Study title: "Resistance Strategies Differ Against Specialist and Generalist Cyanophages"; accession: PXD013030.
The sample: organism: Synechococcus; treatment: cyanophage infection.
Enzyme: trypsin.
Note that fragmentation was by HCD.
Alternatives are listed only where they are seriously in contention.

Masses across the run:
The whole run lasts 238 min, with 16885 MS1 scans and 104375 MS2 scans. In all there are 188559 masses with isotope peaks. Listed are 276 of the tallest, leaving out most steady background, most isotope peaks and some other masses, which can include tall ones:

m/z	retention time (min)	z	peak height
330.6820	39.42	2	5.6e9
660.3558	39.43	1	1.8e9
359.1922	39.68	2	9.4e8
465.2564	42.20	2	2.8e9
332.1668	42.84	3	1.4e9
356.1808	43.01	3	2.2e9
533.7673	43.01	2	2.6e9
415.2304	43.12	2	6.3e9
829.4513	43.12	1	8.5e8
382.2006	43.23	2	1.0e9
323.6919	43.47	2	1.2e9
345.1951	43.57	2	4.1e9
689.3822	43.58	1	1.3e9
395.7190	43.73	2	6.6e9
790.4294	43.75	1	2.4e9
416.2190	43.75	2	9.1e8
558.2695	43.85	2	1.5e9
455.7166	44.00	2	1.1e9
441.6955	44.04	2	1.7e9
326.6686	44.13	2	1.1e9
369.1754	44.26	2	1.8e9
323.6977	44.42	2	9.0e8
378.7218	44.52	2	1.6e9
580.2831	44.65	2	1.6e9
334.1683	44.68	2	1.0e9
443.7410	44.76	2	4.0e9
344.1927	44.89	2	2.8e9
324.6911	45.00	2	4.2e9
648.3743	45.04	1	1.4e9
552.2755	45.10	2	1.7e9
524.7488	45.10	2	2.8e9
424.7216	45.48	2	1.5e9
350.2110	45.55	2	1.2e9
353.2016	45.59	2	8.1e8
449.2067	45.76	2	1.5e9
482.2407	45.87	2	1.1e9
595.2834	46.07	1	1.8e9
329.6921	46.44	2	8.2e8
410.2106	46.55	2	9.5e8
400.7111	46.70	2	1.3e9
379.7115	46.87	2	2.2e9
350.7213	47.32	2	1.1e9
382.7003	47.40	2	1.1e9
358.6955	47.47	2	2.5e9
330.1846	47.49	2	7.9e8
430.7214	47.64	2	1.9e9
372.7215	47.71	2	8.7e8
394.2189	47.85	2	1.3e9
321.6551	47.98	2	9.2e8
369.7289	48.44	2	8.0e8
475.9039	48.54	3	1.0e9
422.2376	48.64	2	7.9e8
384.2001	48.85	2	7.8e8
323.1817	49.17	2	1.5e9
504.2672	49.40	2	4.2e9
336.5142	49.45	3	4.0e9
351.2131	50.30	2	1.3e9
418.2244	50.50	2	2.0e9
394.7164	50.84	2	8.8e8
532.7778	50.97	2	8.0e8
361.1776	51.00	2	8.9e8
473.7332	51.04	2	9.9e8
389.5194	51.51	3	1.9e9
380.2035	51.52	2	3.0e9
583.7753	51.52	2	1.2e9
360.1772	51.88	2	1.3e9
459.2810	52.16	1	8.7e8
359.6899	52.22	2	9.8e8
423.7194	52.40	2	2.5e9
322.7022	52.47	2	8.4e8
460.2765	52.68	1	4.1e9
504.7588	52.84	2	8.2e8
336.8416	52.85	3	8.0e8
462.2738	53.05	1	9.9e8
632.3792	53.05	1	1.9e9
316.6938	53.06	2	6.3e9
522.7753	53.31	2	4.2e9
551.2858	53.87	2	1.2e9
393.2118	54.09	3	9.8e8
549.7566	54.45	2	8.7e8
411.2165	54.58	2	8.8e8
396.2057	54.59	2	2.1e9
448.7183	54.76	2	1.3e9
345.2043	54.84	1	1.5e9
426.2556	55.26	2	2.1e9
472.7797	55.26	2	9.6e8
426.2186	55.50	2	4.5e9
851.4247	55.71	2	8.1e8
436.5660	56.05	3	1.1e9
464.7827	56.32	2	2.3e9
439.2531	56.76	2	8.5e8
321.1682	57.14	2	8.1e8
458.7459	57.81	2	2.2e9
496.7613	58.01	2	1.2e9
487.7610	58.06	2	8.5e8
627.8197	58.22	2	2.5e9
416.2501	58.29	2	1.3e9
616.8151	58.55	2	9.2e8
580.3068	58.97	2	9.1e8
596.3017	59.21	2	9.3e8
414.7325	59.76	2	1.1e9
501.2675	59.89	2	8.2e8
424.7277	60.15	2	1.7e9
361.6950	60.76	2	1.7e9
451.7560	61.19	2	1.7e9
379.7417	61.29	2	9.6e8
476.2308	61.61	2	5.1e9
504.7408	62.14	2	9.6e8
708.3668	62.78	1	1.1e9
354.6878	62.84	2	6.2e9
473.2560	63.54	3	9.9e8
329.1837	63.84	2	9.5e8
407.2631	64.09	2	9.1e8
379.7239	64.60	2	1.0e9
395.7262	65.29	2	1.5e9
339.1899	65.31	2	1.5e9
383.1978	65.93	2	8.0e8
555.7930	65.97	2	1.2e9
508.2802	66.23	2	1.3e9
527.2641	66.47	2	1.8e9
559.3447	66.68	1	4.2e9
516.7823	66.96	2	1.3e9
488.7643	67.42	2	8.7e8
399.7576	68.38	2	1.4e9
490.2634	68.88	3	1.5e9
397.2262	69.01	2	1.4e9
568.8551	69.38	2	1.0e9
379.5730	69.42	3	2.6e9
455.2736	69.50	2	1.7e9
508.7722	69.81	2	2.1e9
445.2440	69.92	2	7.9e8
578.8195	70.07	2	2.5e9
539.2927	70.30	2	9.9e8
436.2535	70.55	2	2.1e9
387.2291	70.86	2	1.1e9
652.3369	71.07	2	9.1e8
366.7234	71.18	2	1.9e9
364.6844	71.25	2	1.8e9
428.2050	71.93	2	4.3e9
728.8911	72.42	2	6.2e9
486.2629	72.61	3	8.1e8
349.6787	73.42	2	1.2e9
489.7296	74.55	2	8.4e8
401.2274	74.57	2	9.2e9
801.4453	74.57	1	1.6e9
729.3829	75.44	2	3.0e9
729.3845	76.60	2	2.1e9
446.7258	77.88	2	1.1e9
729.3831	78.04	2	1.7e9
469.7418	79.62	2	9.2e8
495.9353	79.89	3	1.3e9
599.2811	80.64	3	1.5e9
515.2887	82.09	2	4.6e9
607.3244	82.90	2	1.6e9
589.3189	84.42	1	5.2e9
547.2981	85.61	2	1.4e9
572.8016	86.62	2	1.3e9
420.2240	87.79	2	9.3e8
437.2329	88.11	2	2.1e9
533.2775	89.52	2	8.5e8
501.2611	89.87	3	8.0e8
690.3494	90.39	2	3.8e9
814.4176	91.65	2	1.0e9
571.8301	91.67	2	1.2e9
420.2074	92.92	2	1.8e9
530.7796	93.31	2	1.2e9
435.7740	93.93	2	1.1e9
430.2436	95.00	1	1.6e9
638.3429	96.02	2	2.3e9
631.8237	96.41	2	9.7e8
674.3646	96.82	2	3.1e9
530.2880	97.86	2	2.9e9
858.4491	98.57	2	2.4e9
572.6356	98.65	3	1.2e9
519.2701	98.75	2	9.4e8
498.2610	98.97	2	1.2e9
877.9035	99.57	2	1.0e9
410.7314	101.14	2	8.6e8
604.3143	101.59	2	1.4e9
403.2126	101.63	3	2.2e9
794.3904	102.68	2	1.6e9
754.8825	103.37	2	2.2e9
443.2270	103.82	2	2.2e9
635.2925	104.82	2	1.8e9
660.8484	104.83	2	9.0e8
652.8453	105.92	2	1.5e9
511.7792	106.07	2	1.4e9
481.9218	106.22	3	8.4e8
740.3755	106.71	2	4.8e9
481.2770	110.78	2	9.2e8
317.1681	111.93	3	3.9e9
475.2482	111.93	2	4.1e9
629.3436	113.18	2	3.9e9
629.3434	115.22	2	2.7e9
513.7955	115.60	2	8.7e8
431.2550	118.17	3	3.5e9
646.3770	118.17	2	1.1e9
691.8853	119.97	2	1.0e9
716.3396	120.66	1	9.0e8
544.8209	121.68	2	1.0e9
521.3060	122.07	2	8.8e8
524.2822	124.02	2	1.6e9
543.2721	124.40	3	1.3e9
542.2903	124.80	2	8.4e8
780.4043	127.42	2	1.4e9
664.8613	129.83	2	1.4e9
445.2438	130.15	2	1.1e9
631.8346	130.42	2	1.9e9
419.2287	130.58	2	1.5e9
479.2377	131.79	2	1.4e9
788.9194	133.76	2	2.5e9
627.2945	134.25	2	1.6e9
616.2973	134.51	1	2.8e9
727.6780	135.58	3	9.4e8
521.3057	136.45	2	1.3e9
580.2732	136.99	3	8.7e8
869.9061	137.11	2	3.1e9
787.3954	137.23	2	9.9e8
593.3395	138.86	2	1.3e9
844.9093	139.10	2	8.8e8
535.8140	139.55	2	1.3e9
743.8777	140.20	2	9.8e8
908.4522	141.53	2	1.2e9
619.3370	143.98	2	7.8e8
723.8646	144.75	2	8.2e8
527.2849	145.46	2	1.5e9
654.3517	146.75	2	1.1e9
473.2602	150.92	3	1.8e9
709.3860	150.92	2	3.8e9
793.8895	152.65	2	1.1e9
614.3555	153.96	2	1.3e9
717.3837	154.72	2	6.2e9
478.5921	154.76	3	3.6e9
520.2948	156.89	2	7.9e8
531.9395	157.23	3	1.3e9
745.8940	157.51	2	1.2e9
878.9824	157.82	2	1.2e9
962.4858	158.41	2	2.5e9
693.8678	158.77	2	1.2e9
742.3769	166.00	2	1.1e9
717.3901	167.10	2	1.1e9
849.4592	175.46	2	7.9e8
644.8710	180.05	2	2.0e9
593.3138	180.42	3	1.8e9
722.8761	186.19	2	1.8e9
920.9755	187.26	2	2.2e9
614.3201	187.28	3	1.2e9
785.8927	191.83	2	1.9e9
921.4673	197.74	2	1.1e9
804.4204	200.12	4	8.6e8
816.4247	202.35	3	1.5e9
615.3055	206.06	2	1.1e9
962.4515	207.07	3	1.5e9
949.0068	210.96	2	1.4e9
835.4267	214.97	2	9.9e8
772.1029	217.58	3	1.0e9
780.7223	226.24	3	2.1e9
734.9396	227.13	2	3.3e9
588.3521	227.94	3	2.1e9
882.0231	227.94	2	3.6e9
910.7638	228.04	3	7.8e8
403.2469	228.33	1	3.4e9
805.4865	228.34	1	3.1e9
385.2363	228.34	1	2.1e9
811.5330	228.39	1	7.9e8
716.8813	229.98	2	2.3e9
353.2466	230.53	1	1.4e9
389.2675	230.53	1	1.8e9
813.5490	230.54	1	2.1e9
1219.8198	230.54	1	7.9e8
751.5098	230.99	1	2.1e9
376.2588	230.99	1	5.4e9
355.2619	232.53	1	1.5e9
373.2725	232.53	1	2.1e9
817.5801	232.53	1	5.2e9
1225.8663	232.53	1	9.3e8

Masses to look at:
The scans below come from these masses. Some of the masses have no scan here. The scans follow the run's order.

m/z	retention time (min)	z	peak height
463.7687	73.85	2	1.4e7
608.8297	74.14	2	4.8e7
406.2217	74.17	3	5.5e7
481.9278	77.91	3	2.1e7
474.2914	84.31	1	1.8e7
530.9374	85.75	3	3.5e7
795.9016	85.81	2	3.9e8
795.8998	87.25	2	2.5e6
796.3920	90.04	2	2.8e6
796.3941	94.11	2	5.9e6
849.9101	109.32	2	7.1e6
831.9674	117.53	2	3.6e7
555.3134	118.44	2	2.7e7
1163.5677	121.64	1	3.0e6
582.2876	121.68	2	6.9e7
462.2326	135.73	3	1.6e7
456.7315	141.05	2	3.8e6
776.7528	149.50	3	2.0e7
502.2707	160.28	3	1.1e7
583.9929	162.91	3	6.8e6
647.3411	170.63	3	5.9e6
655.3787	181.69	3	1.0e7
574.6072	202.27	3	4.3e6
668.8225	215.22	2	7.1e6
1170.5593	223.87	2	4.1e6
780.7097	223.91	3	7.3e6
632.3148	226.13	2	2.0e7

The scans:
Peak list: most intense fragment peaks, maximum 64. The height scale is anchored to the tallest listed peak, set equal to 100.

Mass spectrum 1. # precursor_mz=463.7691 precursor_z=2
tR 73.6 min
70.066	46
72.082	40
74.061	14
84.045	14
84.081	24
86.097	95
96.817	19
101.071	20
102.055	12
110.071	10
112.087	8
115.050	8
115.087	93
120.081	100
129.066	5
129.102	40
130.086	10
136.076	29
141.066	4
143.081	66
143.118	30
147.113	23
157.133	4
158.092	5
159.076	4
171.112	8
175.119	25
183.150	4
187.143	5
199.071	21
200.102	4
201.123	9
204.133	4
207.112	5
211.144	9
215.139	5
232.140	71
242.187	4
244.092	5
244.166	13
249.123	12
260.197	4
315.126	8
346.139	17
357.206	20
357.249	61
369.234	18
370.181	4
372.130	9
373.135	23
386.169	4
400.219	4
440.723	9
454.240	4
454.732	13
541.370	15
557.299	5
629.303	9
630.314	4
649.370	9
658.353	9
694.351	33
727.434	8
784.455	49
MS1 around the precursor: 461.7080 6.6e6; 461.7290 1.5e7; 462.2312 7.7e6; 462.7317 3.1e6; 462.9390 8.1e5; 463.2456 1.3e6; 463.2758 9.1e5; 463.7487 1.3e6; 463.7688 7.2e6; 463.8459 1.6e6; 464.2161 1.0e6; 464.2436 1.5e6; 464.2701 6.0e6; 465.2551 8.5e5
Likeliest peptide: AAGGEALPLK, 99%
Peak annotations: immonium L/I (86.097); a2 (115.087); b2 (143.081); y3 (357.249); y8 (784.455); immonium P (70.066); y1-H2O (129.102); immonium K-NH3 (84.081); y1 (147.113); y5 (541.370); immonium E-H2O (84.045); immonium E (102.055); y1-NH3 (130.086); y7 (727.434); GGE internal (244.092); b3 (200.102); y2-H2O (242.187); y2 (260.197); b5 (386.169)

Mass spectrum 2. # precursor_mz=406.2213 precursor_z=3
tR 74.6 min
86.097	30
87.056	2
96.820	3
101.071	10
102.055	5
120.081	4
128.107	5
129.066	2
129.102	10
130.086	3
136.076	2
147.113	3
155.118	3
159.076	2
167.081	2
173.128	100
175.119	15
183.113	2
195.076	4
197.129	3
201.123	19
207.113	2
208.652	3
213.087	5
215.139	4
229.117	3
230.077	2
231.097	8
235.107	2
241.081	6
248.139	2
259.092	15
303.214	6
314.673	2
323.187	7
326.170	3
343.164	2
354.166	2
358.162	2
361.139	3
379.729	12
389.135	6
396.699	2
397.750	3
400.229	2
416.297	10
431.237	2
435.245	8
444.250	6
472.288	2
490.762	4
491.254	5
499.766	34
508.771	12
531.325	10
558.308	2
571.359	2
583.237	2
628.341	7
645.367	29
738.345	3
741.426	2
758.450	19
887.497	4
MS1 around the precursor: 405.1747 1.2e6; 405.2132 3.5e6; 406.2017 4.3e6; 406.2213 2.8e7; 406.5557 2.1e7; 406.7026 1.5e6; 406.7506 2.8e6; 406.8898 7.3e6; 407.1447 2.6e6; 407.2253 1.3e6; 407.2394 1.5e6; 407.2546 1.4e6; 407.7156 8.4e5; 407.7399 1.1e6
Likeliest peptide: TVEEINDLKR, 99%
Peak annotations: a2 (173.128); y8-H2O++ (499.766); immonium L/I (86.097); y5 (645.367); b2 (201.123); y6 (758.450); EE internal (259.092); y1 (175.119); y8++ (508.771); y6++ (379.729); y3 (416.297); y4 (531.325); EE-CO internal (231.097); y7-H2O++ (435.245); y5++ (323.187); y5-NH3 (628.341); EE-H2O internal (241.081); y2 (303.214); y7++ (444.250); immonium E (102.055); y7 (887.497); VE internal (229.117); y3++ (208.652); b2-H2O (183.113); y9++ (558.308); IND internal (343.164); VEE internal (358.162); y6-NH3 (741.426); ND internal (230.077); y5-NH3++ (314.673); immonium N (87.056)

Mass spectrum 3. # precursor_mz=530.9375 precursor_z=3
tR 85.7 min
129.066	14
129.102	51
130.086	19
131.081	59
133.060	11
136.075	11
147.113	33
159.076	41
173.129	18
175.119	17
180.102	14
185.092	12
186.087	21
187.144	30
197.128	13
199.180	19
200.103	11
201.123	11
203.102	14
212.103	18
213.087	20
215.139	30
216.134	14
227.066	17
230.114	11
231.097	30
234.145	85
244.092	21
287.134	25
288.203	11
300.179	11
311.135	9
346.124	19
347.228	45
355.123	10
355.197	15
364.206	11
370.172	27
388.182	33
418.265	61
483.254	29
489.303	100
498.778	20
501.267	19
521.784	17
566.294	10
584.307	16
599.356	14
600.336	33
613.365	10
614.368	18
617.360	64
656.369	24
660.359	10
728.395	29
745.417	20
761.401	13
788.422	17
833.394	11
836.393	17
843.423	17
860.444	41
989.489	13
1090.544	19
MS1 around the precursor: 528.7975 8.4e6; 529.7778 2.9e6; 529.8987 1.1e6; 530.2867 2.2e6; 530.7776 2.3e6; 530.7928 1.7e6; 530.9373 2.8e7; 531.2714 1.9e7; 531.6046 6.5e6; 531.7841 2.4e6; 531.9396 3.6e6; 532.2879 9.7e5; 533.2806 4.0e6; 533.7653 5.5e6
Likeliest peptide: SAQTLTEDQQAALSK, 99%
Peak annotations: y5 (489.303); y2 (234.145); y6 (617.360); y4 (418.265); a2 (131.081); y1-H2O (129.102); y3 (347.228); y8 (860.444); b2 (159.076); y6-NH3 (600.336); y1 (147.113); b4 (388.182); TL internal (215.139); TL-CO internal (187.144); TE internal (231.097); y7-NH3 (728.395); b5-H2O (483.254); b4-H2O (370.172); b3 (287.134); DQ internal (244.092); y7 (745.417); TE-H2O internal (213.087); y10 (1090.544); b5 (501.267); y1-NH3 (130.086); TED internal (346.124); QT-H2O internal (212.103); y8-NH3 (843.423); b6-H2O (584.307); y6-H2O (599.356); TE-CO internal (203.102); y2-H2O (216.134); y9 (989.489); TL-H2O internal (197.128); y6-H2O++ (300.179); y7-H2O++ (364.206); AQ internal (200.103); y4-NH3++ (201.123); QT internal (230.114)

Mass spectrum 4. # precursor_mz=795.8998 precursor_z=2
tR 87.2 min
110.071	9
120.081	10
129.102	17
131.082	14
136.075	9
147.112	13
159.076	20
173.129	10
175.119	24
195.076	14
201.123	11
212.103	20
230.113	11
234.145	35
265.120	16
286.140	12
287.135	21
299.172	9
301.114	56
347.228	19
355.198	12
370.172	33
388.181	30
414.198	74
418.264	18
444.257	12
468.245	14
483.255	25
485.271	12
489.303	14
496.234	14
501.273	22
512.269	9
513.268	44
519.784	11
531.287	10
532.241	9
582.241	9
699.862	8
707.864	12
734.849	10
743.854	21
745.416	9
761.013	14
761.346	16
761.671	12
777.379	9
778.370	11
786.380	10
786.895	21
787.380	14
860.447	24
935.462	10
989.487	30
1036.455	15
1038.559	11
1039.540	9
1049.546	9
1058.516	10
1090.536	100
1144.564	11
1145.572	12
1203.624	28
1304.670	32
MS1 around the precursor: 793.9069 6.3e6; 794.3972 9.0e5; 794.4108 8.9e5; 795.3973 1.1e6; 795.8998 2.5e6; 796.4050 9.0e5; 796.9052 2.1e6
The same neutral mass as scan 3, at another charge, but 2 min later. Recurring here: scan 3's y2, y3, y4, y5, y7, y8, y9 and y10.
Likeliest peptide: SAQTLTEDQQAALSK, 99%
Peak annotations: y10 (1090.536); y2 (234.145); b4-H2O (370.172); y12 (1304.670); b4 (388.181); y9 (989.487); y11 (1203.624); b5-H2O (483.255); y8 (860.447); b3 (287.135); prec-H2O++ (786.895); b2 (159.076); QT-H2O internal (212.103); y3 (347.228); y4 (418.264); y1-H2O (129.102); y5 (489.303); a2 (131.082); prec-NH3++ (787.380); y1 (147.112); y13-H2O++ (707.864); QT internal (230.113); LS internal (201.123); LS-CO internal (173.129); y7 (745.416)

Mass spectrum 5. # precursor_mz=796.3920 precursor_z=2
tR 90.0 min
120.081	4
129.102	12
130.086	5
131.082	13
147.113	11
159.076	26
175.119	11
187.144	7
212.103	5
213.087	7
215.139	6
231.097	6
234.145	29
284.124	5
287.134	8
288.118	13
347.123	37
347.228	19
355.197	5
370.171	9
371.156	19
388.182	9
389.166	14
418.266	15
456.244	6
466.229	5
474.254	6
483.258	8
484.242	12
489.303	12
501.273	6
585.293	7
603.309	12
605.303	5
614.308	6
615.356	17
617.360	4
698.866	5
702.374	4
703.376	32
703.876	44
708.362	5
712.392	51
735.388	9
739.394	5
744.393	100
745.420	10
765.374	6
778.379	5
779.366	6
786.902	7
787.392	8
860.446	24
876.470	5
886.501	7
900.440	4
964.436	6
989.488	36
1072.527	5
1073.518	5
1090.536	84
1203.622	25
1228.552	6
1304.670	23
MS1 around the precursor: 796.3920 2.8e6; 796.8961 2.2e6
Against scan 3, this peptide measures about 0.98 Da heavier. Recurring here: that scan's y3, y4, y5, y6, y7, y8, y9 and y10. Shifted by that mass: scan 3's b3 to 288.118, b4 to 389.166.
Likeliest peptide: SAQ[Deamidated]TLTEDQQAALSK, 95%
Peak annotations: y10 (1090.536); y9 (989.488); y2 (234.145); b2 (159.076); y11 (1203.622); y8 (860.446); y12 (1304.670); b4-H2O (371.156); y3 (347.228); y4 (418.266); b4 (389.166); b3 (288.118); a2 (131.082); y5 (489.303); y1-H2O (129.102); b5-H2O (484.242); y1 (147.113); y7 (745.420); prec-H2O++ (787.392); Q[Deamidated]T-H2O internal (213.087); b6-H2O (585.293); TL-CO internal (187.144); Q[Deamidated]T internal (231.097); TL internal (215.139); y1-NH3 (130.086); y10-NH3 (1073.518); y10-H2O (1072.527); y6 (617.360)

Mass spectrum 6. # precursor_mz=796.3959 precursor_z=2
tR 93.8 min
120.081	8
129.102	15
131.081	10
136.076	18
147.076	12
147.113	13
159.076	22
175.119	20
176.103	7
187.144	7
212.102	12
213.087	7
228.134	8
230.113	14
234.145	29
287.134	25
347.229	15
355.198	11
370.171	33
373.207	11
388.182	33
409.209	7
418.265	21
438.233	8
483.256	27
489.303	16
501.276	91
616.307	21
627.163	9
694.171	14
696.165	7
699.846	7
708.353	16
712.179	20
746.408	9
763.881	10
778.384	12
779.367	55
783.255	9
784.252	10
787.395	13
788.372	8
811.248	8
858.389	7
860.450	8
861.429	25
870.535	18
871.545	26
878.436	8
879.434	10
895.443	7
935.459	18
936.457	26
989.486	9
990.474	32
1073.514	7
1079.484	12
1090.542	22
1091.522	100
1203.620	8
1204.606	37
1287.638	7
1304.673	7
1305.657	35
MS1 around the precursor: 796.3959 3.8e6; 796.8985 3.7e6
Likeliest peptide: SAQTLTEDQQ[Deamidated]AALSK, 50%; SAQTLTEDQ[Deamidated]QAALSK, 50%
Peak annotations under the best match: y10 (1091.522); y11 (1204.606); y12 (1305.657); b4 (388.182); b4-H2O (370.171); y9 (990.474); y2 (234.145); b5-H2O (483.256); y8 (861.429); b3 (287.134); b2 (159.076); y4 (418.265); y13-H2O++ (708.353); y5 (489.303); y3 (347.229); y1-H2O (129.102); QT internal (230.113); y1 (147.113); prec-H2O++ (787.395); QT-H2O internal (212.102); a2 (131.081); y7 (746.408); y10-H2O (1073.514); y12-H2O (1287.638)

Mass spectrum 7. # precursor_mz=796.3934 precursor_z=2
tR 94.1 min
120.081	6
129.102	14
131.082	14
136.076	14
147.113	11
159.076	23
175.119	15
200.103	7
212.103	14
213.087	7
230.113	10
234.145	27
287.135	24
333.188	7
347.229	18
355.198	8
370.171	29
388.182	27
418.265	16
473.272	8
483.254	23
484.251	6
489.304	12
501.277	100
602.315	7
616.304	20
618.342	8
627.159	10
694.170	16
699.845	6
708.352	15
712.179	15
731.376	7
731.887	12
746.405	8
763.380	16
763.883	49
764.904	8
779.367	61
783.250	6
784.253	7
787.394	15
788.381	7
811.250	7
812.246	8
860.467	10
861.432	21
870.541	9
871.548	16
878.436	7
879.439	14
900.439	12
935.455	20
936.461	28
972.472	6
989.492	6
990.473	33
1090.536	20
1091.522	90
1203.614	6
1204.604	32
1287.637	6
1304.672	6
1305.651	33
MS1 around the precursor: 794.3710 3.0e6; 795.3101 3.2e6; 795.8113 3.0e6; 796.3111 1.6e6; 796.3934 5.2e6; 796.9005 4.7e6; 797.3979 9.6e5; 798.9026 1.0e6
Same precursor as scan 5, but 4 min later. A modification may sit on another residue here, which would move the fragments between the two sites. The peaks in common include that scan's b2, y1, y2, y3, y4 and y5.
Likeliest peptide: SAQTLTEDQQ[Deamidated]AALSK, 90%; SAQTLTEDQ[Deamidated]QAALSK, 10%
Peak annotations under the best match: y10 (1091.522); y9 (990.473); y12 (1305.651); y11 (1204.604); b4-H2O (370.171); y2 (234.145); b4 (388.182); b3 (287.135); b2 (159.076); b5-H2O (483.254); y8 (861.432); y3 (347.229); y4 (418.265); y13-H2O++ (708.352); prec-H2O++ (787.394); y1-H2O (129.102); a2 (131.082); QT-H2O internal (212.103); y5 (489.304); y1 (147.113); QT internal (230.113); y7 (746.405); y6 (618.342); AQ internal (200.103); b6 (602.315); y9-H2O (972.472); y12-H2O (1287.637)

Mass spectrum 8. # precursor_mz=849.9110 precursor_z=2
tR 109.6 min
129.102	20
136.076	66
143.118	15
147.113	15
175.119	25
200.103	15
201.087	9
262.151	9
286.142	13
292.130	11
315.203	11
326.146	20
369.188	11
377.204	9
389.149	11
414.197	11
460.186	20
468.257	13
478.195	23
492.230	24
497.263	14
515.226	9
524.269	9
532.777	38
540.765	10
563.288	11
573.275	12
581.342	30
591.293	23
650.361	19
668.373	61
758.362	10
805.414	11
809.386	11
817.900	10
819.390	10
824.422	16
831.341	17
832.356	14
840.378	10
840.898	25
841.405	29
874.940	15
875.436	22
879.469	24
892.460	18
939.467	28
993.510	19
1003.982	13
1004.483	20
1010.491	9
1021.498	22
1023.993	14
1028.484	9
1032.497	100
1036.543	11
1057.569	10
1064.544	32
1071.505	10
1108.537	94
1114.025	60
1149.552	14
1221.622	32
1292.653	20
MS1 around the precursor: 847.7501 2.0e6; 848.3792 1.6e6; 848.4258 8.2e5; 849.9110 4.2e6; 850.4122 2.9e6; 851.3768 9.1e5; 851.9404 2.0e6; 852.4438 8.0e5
Likeliest peptide: TGTM[Oxidation]AISESTLVDTEK, 99%
Peak annotations: y11 (1221.622); prec-NH3++ (841.405); prec-H2O++ (840.898); y4 (492.230); y5 (591.293); b5 (478.195); y8-NH3 (875.436); y9 (1021.498); y9-NH3 (1004.483); b5-H2O (460.186); y12 (1292.653); y1-H2O (129.102); y8 (892.460); y1 (147.113); b6-H2O (573.275); b4-H2O (389.149); b5-CH4SO (414.197); y3 (377.204)

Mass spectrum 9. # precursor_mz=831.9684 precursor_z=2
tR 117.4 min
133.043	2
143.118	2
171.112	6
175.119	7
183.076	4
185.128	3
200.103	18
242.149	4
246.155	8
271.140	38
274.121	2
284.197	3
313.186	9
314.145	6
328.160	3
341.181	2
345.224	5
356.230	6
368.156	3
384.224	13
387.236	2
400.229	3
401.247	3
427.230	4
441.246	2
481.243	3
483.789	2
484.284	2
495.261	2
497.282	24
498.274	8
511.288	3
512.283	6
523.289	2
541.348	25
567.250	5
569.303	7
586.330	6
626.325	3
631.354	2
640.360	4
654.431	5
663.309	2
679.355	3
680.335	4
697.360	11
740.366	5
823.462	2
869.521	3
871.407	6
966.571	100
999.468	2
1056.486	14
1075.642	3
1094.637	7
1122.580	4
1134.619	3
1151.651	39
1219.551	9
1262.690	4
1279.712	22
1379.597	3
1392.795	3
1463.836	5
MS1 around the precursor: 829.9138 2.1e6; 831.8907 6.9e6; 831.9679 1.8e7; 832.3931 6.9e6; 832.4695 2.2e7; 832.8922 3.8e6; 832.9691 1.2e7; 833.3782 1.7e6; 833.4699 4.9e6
Likeliest peptide: AQALQGQPSQLPVVAR, 99%
Peak annotations: y9 (966.571); y11 (1151.651); b3 (271.140); y5 (541.348); y12 (1279.712); b2 (200.103); b4 (384.224); b7 (697.360); QAL internal (313.186); y2 (246.155); y10 (1094.637); b6 (569.303); y1 (175.119); b5 (512.283); a4 (356.230); QGQ internal (314.145); y3 (345.224); y6 (654.431); y14 (1463.836); y12++ (640.360); b7-NH3 (680.335); y12-NH3 (1262.690); b2-NH3 (183.076); LQ internal (242.149); b11 (1122.580); LQGQ internal (427.230); AL internal (185.128); y13 (1392.795); y8 (869.521); y11-NH3 (1134.619); b7-H2O (679.355); y12-H2O++ (631.354); QALQ internal (441.246); a5 (484.284); PSQLP internal (523.289); b5-NH3 (495.261); y9++ (483.789); prec-NH3++ (823.462)
Likely co-fragmented peptide: VALC[Carbamidomethyl]YGQMNEPPGAR, 2+, precursor 831.89. Ions: b2 (171.112); b3 (284.197); y4 (400.229); y5 (497.282); y6 (626.325); y7 (740.366); y8 (871.407); y9 (999.468); y10 (1056.486); y11 (1219.551)

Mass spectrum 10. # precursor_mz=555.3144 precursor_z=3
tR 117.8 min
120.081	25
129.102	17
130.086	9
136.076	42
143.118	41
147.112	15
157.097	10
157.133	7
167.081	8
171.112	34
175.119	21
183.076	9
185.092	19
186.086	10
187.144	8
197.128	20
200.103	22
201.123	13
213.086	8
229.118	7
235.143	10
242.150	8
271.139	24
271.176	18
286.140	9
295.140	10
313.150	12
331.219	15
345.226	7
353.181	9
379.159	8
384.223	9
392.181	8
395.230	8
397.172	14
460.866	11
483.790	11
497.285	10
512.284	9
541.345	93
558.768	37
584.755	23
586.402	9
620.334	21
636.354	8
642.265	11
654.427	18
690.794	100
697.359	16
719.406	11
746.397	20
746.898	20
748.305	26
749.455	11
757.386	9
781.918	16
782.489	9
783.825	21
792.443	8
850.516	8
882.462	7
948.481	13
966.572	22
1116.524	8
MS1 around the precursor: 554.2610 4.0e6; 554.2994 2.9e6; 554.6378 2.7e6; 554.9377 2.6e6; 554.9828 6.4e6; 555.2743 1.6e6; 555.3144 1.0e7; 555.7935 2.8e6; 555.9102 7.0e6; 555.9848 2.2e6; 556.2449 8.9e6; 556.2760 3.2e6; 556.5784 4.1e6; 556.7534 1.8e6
Likeliest peptide: AQALQGQPSQLPVVAR with an M+1 precursor, 99%
Peak annotations: y5 (541.345); b3 (271.139); b2 (200.103); y9 (966.572); y1 (175.119); y5++ (271.176); y6 (654.427); b7 (697.359); QPS internal (313.150); y9++ (483.790); QPS-H2O internal (295.140); b5 (512.284); y7 (782.489); b4 (384.223); b2-NH3 (183.076); y3 (345.226)

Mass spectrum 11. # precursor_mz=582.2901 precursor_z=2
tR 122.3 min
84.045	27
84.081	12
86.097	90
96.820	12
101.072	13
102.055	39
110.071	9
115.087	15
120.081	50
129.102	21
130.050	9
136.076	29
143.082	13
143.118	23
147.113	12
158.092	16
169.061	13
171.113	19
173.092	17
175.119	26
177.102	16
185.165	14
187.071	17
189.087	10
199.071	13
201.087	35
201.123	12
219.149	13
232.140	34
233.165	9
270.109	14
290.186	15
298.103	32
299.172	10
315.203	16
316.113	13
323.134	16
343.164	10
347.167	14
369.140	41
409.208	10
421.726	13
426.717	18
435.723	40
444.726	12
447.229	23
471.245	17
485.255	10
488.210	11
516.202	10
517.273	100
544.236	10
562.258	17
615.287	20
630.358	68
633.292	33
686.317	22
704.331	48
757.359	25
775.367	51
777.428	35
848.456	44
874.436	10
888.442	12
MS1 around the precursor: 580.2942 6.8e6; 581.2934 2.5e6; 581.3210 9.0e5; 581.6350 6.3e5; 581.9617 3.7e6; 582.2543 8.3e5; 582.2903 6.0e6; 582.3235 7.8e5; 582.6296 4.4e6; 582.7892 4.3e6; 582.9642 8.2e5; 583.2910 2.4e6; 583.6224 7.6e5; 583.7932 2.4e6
Likeliest peptide: EGEAFIGLDGR, 99%
Peak annotations: y5 (517.273); immonium L/I (86.097); y6 (630.358); immonium F (120.081); b7 (704.331); y8 (848.456); b4-H2O (369.140); a1 (102.055); y7 (777.428); EA internal (201.087); y2 (232.140); b3-H2O (298.103); immonium E-H2O (84.045); y1 (175.119); IG-CO internal (143.118); b7-H2O (686.317); IG internal (171.113); EA-CO internal (173.092); b2 (187.071); y1-NH3 (158.092); y3 (347.167); b3 (316.113); b2-H2O (169.061)

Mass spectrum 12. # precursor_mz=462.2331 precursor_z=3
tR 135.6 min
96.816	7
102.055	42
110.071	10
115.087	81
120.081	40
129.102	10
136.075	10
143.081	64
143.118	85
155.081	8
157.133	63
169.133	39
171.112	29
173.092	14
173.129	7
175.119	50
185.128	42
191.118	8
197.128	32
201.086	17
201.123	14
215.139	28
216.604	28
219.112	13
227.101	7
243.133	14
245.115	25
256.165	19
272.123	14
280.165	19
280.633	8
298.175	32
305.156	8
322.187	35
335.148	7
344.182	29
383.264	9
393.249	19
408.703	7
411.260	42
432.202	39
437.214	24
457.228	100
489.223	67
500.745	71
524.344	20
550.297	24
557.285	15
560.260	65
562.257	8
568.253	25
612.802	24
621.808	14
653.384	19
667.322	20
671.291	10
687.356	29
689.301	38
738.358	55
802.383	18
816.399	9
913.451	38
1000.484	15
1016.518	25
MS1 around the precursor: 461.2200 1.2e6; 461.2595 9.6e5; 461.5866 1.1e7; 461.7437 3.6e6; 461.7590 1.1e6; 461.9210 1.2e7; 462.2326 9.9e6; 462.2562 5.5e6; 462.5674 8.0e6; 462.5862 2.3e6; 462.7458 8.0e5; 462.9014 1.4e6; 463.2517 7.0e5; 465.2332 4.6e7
Likeliest peptide: AAELSPEHLFDR, 98%
Peak annotations: y7++ (457.228); a2 (115.087); y8++ (500.745); b2 (143.081); y1 (175.119); immonium E (102.055); immonium F (120.081); y7 (913.451); LSP internal (298.175); y5 (687.356); y5++ (344.182); y4 (550.297); y3 (437.214); y10-H2O++ (612.802); LSP-H2O internal (280.165); y8 (1000.484); y9++ (557.285); y10++ (621.808); b3 (272.123); y3++ (219.112); immonium H (110.071); y6 (816.399); y6++ (408.703)
Likely co-fragmented peptide: AVPVTLIEAGPC[Carbamidomethyl]R, 3+, precursor 461.59. Ions: b2 (171.112); y2 (335.148); y3 (432.202); y4 (489.223); y5 (560.260); y6 (689.301); y7 (802.383); y9 (1016.518)

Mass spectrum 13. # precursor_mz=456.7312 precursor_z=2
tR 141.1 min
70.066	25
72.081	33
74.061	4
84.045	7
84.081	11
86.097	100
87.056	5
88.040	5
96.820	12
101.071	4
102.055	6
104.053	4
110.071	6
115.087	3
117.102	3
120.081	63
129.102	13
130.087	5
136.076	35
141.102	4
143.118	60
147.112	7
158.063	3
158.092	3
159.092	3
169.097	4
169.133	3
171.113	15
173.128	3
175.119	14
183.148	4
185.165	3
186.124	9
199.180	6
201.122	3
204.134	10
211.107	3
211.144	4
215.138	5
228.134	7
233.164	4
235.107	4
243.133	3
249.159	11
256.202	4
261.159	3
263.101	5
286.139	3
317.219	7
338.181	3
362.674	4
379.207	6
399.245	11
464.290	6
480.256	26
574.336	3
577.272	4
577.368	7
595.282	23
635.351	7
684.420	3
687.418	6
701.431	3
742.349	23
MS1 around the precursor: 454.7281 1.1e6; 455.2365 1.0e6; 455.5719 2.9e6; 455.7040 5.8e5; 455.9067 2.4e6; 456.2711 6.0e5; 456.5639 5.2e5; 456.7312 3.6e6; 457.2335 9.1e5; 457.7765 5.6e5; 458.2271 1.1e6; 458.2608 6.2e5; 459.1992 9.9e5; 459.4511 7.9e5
Likeliest peptide: GLFDTGFR, 99%
Peak annotations: immonium L/I (86.097); immonium F (120.081); a2 (143.118); y4 (480.256); y5 (595.282); y6 (742.349); b2 (171.113); y1 (175.119); y3 (379.207); FD internal (263.101); immonium D (88.040); FD-CO internal (235.107); y6-H2O++ (362.674); immonium T (74.061); LF-CO internal (233.164); y5-H2O (577.272); y1-NH3 (158.092); LF internal (261.159)

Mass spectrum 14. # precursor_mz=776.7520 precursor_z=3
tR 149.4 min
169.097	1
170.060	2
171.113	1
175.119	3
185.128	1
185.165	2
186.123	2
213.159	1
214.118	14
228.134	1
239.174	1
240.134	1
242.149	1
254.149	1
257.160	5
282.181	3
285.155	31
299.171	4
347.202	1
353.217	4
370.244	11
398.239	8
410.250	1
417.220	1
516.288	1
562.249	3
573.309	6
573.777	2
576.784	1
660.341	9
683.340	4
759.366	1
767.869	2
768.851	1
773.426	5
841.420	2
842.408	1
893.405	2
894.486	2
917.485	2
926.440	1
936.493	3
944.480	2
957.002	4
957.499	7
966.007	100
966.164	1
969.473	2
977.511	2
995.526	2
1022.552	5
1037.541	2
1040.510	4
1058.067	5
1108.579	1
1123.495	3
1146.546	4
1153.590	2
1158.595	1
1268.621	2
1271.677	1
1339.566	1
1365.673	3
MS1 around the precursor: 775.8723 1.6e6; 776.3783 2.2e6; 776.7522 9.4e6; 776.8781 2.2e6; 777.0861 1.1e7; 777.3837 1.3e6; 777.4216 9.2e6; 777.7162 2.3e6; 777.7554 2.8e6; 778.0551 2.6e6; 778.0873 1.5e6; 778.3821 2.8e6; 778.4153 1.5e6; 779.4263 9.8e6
Likeliest peptide: GGVAIPGVRPGSATATYLSGVQNR, 99%
Peak annotations: y19++ (966.007); b4 (285.155); b3 (214.118); a5 (370.244); y6 (660.341); b5 (398.239); y19-NH3++ (957.499); y5 (573.309); y20++ (1022.552); a4 (257.160); y7 (773.426); y21++ (1058.067); y19-H2O++ (957.002); AIP internal (282.181); y1 (175.119); y8 (936.493); y9 (1037.541); y18++ (917.485); a3 (186.123); VQ internal (228.134); y3 (417.220); y4 (516.288); VA internal (171.113); PGVR internal (410.250); PGV internal (254.149); y10 (1108.579); AI internal (185.128)

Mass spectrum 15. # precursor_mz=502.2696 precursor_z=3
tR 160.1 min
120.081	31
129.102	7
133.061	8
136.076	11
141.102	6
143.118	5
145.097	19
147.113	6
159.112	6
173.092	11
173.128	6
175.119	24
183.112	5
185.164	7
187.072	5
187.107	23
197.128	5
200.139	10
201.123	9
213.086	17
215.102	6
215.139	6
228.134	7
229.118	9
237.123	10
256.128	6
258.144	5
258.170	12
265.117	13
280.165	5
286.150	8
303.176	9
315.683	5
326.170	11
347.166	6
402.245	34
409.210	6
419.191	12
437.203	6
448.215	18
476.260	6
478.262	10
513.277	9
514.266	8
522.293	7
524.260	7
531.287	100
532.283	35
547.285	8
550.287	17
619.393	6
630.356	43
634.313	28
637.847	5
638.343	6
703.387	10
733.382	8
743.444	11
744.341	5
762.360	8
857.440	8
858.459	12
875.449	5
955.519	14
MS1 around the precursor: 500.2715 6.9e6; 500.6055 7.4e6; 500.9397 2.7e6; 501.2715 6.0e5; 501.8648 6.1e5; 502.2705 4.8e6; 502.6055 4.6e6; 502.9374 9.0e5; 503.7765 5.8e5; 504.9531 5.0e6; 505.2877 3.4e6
Likeliest peptide: TATYLPDLVEVQR, 99%
Peak annotations: y4 (531.287); y5 (630.356); y3 (402.245); y1 (175.119); a2 (145.097); PD internal (213.086); b5 (550.287); y8 (955.519); TY internal (265.117); b4-H2O (419.191); y7 (858.459); y6 (743.444); b2 (173.092); LPD internal (326.170); immonium Y (136.076); y8++ (478.262); TY-CO internal (237.123); VQ-CO internal (200.139); DL-CO internal (201.123); DL internal (229.118); y2 (303.176); y4-H2O (513.277); y2-NH3 (286.150); y4-NH3 (514.266); b8-H2O (857.440); b7 (762.360); a5 (522.293); VQ internal (228.134); b3-H2O (256.128); b4 (437.203); a4 (409.210); b8 (875.449); y5++ (315.683)

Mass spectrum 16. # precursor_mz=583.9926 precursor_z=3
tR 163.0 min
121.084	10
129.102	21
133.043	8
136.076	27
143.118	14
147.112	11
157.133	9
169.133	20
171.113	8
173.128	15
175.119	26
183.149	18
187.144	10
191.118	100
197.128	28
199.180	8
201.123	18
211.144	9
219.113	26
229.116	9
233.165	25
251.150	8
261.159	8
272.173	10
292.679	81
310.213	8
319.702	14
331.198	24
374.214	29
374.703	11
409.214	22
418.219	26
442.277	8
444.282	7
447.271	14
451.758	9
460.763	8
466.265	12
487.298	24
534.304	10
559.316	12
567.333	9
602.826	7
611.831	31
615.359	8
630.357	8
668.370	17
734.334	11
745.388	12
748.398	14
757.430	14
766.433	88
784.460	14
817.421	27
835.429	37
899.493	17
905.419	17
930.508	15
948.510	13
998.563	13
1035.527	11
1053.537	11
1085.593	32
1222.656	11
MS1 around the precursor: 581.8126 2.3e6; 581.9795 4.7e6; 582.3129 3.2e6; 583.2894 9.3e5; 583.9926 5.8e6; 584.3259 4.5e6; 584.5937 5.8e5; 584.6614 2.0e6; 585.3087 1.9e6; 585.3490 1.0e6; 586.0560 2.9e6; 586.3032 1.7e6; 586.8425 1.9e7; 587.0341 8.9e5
Likeliest peptide: AFPVIHSVDSLPLAQR, 99%
Peak annotations: a2 (191.118); y14++ (766.433); y5++ (292.679); y10 (1085.593); y11++ (611.831); y3 (374.214); PV internal (197.128); b2 (219.113); y1 (175.119); y4 (487.298); PV-CO internal (169.133); SL internal (201.123); LP-CO internal (183.149); y8 (899.493); y12++ (668.370); SL-CO internal (173.128); y14-H2O++ (757.430); PVIH internal (447.271); y7 (784.460); y9 (998.563); b10-H2O (1035.527); b10 (1053.537); y11 (1222.656); PVIHS internal (534.304); LP internal (211.144); IH internal (251.150); PVI internal (310.213); y11-H2O++ (602.826)

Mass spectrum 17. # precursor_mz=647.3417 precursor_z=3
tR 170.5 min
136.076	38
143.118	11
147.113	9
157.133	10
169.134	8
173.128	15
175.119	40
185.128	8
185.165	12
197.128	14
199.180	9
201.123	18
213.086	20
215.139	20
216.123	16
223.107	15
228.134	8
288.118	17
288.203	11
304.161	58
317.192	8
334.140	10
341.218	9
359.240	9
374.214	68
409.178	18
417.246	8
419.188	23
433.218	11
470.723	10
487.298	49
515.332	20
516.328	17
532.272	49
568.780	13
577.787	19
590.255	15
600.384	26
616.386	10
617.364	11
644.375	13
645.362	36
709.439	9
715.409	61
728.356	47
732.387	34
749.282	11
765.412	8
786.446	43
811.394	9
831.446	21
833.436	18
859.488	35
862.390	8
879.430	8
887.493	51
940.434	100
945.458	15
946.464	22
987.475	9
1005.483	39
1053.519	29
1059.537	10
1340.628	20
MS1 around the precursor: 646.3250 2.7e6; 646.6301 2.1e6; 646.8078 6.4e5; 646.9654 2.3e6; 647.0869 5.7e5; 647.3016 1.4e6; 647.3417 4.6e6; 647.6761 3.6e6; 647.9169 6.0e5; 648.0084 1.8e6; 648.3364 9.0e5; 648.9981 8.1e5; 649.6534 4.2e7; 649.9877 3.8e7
Likeliest peptide: VRLEDDPDITADLIGAAR, 99%
Peak annotations: b8 (940.434); y4 (374.214); y7 (715.409); y9 (887.493); y5 (487.298); b6 (728.356); y8 (786.446); y1 (175.119); b9 (1053.519); y6 (600.384); b12 (1340.628); IT internal (215.139); DP internal (213.086); b10++ (577.787); TAD internal (288.118); IT-H2O internal (197.128); b10-H2O++ (568.780); b8++ (470.723); y3 (317.192)

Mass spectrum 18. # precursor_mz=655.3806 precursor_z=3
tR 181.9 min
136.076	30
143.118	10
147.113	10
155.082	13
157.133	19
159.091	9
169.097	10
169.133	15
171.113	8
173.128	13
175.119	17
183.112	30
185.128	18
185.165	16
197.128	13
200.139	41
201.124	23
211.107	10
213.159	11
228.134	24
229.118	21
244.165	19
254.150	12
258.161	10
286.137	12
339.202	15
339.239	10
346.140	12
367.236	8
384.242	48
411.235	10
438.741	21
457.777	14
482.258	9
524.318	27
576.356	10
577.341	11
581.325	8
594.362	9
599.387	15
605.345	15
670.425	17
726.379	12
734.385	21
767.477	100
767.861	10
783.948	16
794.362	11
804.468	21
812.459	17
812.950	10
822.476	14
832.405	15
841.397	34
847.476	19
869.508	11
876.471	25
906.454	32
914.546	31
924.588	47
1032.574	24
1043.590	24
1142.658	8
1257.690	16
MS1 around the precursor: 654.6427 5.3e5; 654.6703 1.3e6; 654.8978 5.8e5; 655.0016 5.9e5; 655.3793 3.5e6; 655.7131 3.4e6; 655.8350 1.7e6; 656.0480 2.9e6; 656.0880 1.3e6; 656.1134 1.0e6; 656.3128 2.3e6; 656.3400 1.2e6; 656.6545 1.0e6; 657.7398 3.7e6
Likeliest peptide: QVIGPVLDVEFPAGK[Carbamidomethyl]LPK, 75%; none of these, 25%
Peak annotations: y7 (767.477); y7++ (384.242); a2 (200.139); y8 (914.546); PAGK[Carbamidomethyl]L internal (524.318); b2 (228.134); y9 (1043.590); b10-H2O (1032.574); LD-CO internal (201.124); LD internal (229.118); b8-H2O (804.468); y2 (244.165); y15++ (812.459); y6 (670.425); VI-CO internal (185.165); y11 (1257.690); y14++ (783.948); PV-CO internal (169.133); y5 (599.387); y8++ (457.777); b8 (822.476); PV internal (197.128); GP internal (155.082); GPV internal (254.150); VI internal (213.159); PAGK[Carbamidomethyl] internal (411.235); PA internal (169.097); IG-CO internal (143.118); b2-NH3 (211.107); y3-H2O (339.239); b6-H2O (576.356); y1 (147.113); b6 (594.362); IG internal (171.113); VIGP internal (367.236); y10 (1142.658)

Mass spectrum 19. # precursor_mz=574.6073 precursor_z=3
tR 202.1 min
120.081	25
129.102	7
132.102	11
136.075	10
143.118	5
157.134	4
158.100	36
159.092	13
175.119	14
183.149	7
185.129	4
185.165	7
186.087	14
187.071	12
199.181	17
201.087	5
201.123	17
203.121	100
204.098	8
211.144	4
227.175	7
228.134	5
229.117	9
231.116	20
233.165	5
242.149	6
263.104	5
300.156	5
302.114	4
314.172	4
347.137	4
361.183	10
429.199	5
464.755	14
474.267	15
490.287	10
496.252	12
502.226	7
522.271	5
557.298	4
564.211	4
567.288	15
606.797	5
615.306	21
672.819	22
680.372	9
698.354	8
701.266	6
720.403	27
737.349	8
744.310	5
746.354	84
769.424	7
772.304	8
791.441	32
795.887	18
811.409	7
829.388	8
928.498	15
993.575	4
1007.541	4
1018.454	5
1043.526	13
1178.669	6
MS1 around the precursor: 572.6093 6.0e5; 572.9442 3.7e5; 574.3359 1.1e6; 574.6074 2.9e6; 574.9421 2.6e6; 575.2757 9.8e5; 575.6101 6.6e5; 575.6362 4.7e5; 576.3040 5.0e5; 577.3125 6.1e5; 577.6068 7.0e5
Likeliest peptide: MVFDWDHAFVLGER, 99%
Peak annotations: a2 (203.121); y12++ (746.354); y7 (791.441); y6 (720.403); immonium F (120.081); y11++ (672.819); y10++ (615.306); b2 (231.116); y13++ (795.887); y8 (928.498); y4 (474.267); y1 (175.119); y8++ (464.755); immonium W (159.092); y9 (1043.526); GE internal (187.071); y3 (361.183); y12-H2O++ (737.349); y9++ (522.271); LGE internal (300.156); y10-NH3++ (606.797); FD internal (263.104); FDWD internal (564.211); DW internal (302.114)

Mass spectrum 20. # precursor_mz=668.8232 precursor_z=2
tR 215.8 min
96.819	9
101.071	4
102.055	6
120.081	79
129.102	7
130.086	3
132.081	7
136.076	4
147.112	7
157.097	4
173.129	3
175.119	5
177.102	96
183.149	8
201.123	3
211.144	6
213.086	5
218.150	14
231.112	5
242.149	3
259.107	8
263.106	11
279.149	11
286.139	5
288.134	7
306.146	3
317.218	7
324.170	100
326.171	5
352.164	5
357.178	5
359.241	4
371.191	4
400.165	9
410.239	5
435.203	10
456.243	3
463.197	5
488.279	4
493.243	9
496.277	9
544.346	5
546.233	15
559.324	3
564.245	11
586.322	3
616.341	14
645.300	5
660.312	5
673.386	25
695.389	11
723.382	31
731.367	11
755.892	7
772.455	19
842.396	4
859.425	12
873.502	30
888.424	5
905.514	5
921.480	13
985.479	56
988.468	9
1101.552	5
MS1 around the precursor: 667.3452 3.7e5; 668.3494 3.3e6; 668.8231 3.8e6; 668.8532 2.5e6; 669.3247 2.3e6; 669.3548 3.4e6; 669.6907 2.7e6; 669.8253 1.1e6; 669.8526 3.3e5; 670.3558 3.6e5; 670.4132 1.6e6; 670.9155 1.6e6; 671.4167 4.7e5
Likeliest peptide: [Carbamidomethyl]-FFPDLLFHPM[Oxidation], 40%; [Carbamidomethyl]-FFPDLLFHP[Oxidation]M, 20%; none of these, 40%
Peak annotations under the best match: a2 (324.170); a1 (177.102); immonium F (120.081); y8 (985.479); PDLLFH internal (723.382); b4-H2O (546.233); y8-CH4SO (921.480); y2 (263.106); b4 (564.245); y3 (400.165); y8++ (493.243); y1-CH4SO (102.055); PDL internal (326.171); b2 (352.164); PD internal (213.086); y5 (660.312); y7 (888.424); PDLLF internal (586.322)

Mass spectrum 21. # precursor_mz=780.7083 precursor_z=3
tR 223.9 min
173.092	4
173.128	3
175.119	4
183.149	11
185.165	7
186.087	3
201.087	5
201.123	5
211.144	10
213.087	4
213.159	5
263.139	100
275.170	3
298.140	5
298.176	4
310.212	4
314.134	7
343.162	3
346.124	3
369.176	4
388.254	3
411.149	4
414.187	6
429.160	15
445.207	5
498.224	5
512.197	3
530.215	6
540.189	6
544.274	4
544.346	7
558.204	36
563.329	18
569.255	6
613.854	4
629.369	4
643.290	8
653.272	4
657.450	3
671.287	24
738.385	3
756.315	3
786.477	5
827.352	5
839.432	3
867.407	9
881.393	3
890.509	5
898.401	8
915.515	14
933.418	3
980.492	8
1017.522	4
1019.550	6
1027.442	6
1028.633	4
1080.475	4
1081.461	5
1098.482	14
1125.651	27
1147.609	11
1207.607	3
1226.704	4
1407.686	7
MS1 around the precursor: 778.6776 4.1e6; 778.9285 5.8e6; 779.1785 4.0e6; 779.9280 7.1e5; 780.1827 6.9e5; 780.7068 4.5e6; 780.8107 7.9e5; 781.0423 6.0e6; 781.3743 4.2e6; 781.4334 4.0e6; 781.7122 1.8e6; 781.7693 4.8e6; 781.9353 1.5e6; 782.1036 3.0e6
Likeliest peptide: AEPEAASWNAAPLVPDTDEIPF, 90%
Peak annotations: y2 (263.139); PDTDE internal (558.204); PDTDEI internal (671.287); PDTD internal (429.160); b11 (1098.482); PDT internal (314.134); b14 (1407.686); b6 (569.255); b10 (1027.442); b3 (298.140); b11-NH3 (1081.461); b2 (201.087); PLV internal (310.212); PEAA internal (369.176); a2 (173.092); b11-H2O (1080.475); TDE internal (346.124); y8 (933.418)

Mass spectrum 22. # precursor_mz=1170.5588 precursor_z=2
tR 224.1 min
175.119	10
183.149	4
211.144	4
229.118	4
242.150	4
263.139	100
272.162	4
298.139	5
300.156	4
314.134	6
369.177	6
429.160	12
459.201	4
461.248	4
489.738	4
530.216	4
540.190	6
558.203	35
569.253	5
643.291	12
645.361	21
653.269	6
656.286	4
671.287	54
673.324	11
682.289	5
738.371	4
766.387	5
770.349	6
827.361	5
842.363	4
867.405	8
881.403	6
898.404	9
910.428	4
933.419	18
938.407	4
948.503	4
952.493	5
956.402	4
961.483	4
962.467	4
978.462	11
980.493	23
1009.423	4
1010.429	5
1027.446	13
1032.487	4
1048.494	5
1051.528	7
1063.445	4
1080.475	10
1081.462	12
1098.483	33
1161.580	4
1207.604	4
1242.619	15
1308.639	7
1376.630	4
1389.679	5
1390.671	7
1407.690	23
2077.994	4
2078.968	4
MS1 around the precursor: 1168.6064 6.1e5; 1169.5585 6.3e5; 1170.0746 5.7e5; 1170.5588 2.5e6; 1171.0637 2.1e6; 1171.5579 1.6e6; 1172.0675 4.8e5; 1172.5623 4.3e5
The same neutral mass as scan 21, in a different charge state and at about the same time. Shared peaks include scan 21's b3, b6, b10, b11, b14, y2 and y8.
Likeliest peptide: AEPEAASWNAAPLVPDTDEIPF, 90%
Peak annotations: y2 (263.139); PDTDEI internal (671.287); PDTDE internal (558.203); b11 (1098.483); b14 (1407.690); y8 (933.419); y11 (1242.619); b10 (1027.446); PDTD internal (429.160); b11-NH3 (1081.462); b11-H2O (1080.475); b14-NH3 (1390.671); PDT internal (314.134); PEAA internal (369.177); b6 (569.253); b3 (298.139); b14-H2O (1389.679); b10-NH3 (1010.429); b7 (656.286); b8 (842.363); b9-H2O (938.407); PL internal (211.144); y9 (1032.487); b9 (956.402); PL-CO internal (183.149); ASWN internal (459.201)

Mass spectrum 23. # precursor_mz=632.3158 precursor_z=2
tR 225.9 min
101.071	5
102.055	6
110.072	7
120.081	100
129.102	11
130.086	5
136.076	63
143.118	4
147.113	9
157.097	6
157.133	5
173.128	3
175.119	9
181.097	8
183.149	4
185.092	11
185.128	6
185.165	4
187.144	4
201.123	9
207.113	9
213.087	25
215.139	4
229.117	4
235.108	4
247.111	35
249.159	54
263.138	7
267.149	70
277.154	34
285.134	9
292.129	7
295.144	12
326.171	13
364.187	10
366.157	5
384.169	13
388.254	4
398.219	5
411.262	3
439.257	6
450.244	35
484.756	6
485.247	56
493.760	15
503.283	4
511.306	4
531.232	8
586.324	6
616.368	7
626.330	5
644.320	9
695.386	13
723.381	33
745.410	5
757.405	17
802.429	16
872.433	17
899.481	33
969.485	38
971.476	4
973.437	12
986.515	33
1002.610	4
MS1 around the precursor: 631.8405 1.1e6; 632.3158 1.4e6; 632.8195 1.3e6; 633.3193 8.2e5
Likeliest peptide: FFPDLLFHPM, 99%
Peak annotations: immonium F (120.081); a2 (267.149); y8++ (485.247); y8 (969.485); y2 (247.111); PDLLFH internal (723.381); y7 (872.433); y6 (757.405); y3 (384.169); PDL internal (326.171); b2 (295.144); y5 (644.320); immonium H (110.072); PDLLF internal (586.324); PDLL internal (439.257); LFH internal (398.219); y3-H2O (366.157)
Likely co-fragmented peptide: YLSPGELDQIK, 2+, precursor 631.84. Ions: y1 (147.113); b2 (277.154); b3 (364.187); y3 (388.254); y4 (503.283); y5 (616.368); y6 (745.410); y7 (802.429); y8 (899.481); y9 (986.515)

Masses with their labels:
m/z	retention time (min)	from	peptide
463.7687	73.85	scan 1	AAGGEALPLK
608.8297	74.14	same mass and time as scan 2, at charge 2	TVEEINDLKR
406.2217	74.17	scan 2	TVEEINDLKR
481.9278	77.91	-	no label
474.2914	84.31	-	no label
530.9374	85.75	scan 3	SAQTLTEDQQAALSK
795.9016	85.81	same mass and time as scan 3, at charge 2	SAQTLTEDQQAALSK
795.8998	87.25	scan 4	SAQTLTEDQQAALSK
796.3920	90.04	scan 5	SAQ[Deamidated]TLTEDQQAALSK
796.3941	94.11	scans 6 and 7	SAQTLTEDQQ[Deamidated]AALSK (site uncertain)
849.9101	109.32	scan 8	TGTM[Oxidation]AISESTLVDTEK
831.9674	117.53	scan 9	AQALQGQPSQLPVVAR
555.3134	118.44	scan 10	AQALQGQPSQLPVVAR with an M+1 precursor
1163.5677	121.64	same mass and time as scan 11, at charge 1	EGEAFIGLDGR
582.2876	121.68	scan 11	EGEAFIGLDGR
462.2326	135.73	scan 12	AAELSPEHLFDR
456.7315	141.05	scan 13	GLFDTGFR
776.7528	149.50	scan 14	GGVAIPGVRPGSATATYLSGVQNR
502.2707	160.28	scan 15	TATYLPDLVEVQR
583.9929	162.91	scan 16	AFPVIHSVDSLPLAQR
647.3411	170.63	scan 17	VRLEDDPDITADLIGAAR
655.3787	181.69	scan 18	QVIGPVLDVEFPAGK[Carbamidomethyl]LPK (uncertain)
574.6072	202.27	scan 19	MVFDWDHAFVLGER
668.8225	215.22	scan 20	[Carbamidomethyl]-FFPDLLFHPM[Oxidation] (only a guess)
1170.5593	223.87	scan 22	AEPEAASWNAAPLVPDTDEIPF
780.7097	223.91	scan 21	AEPEAASWNAAPLVPDTDEIPF
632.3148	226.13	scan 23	FFPDLLFHPM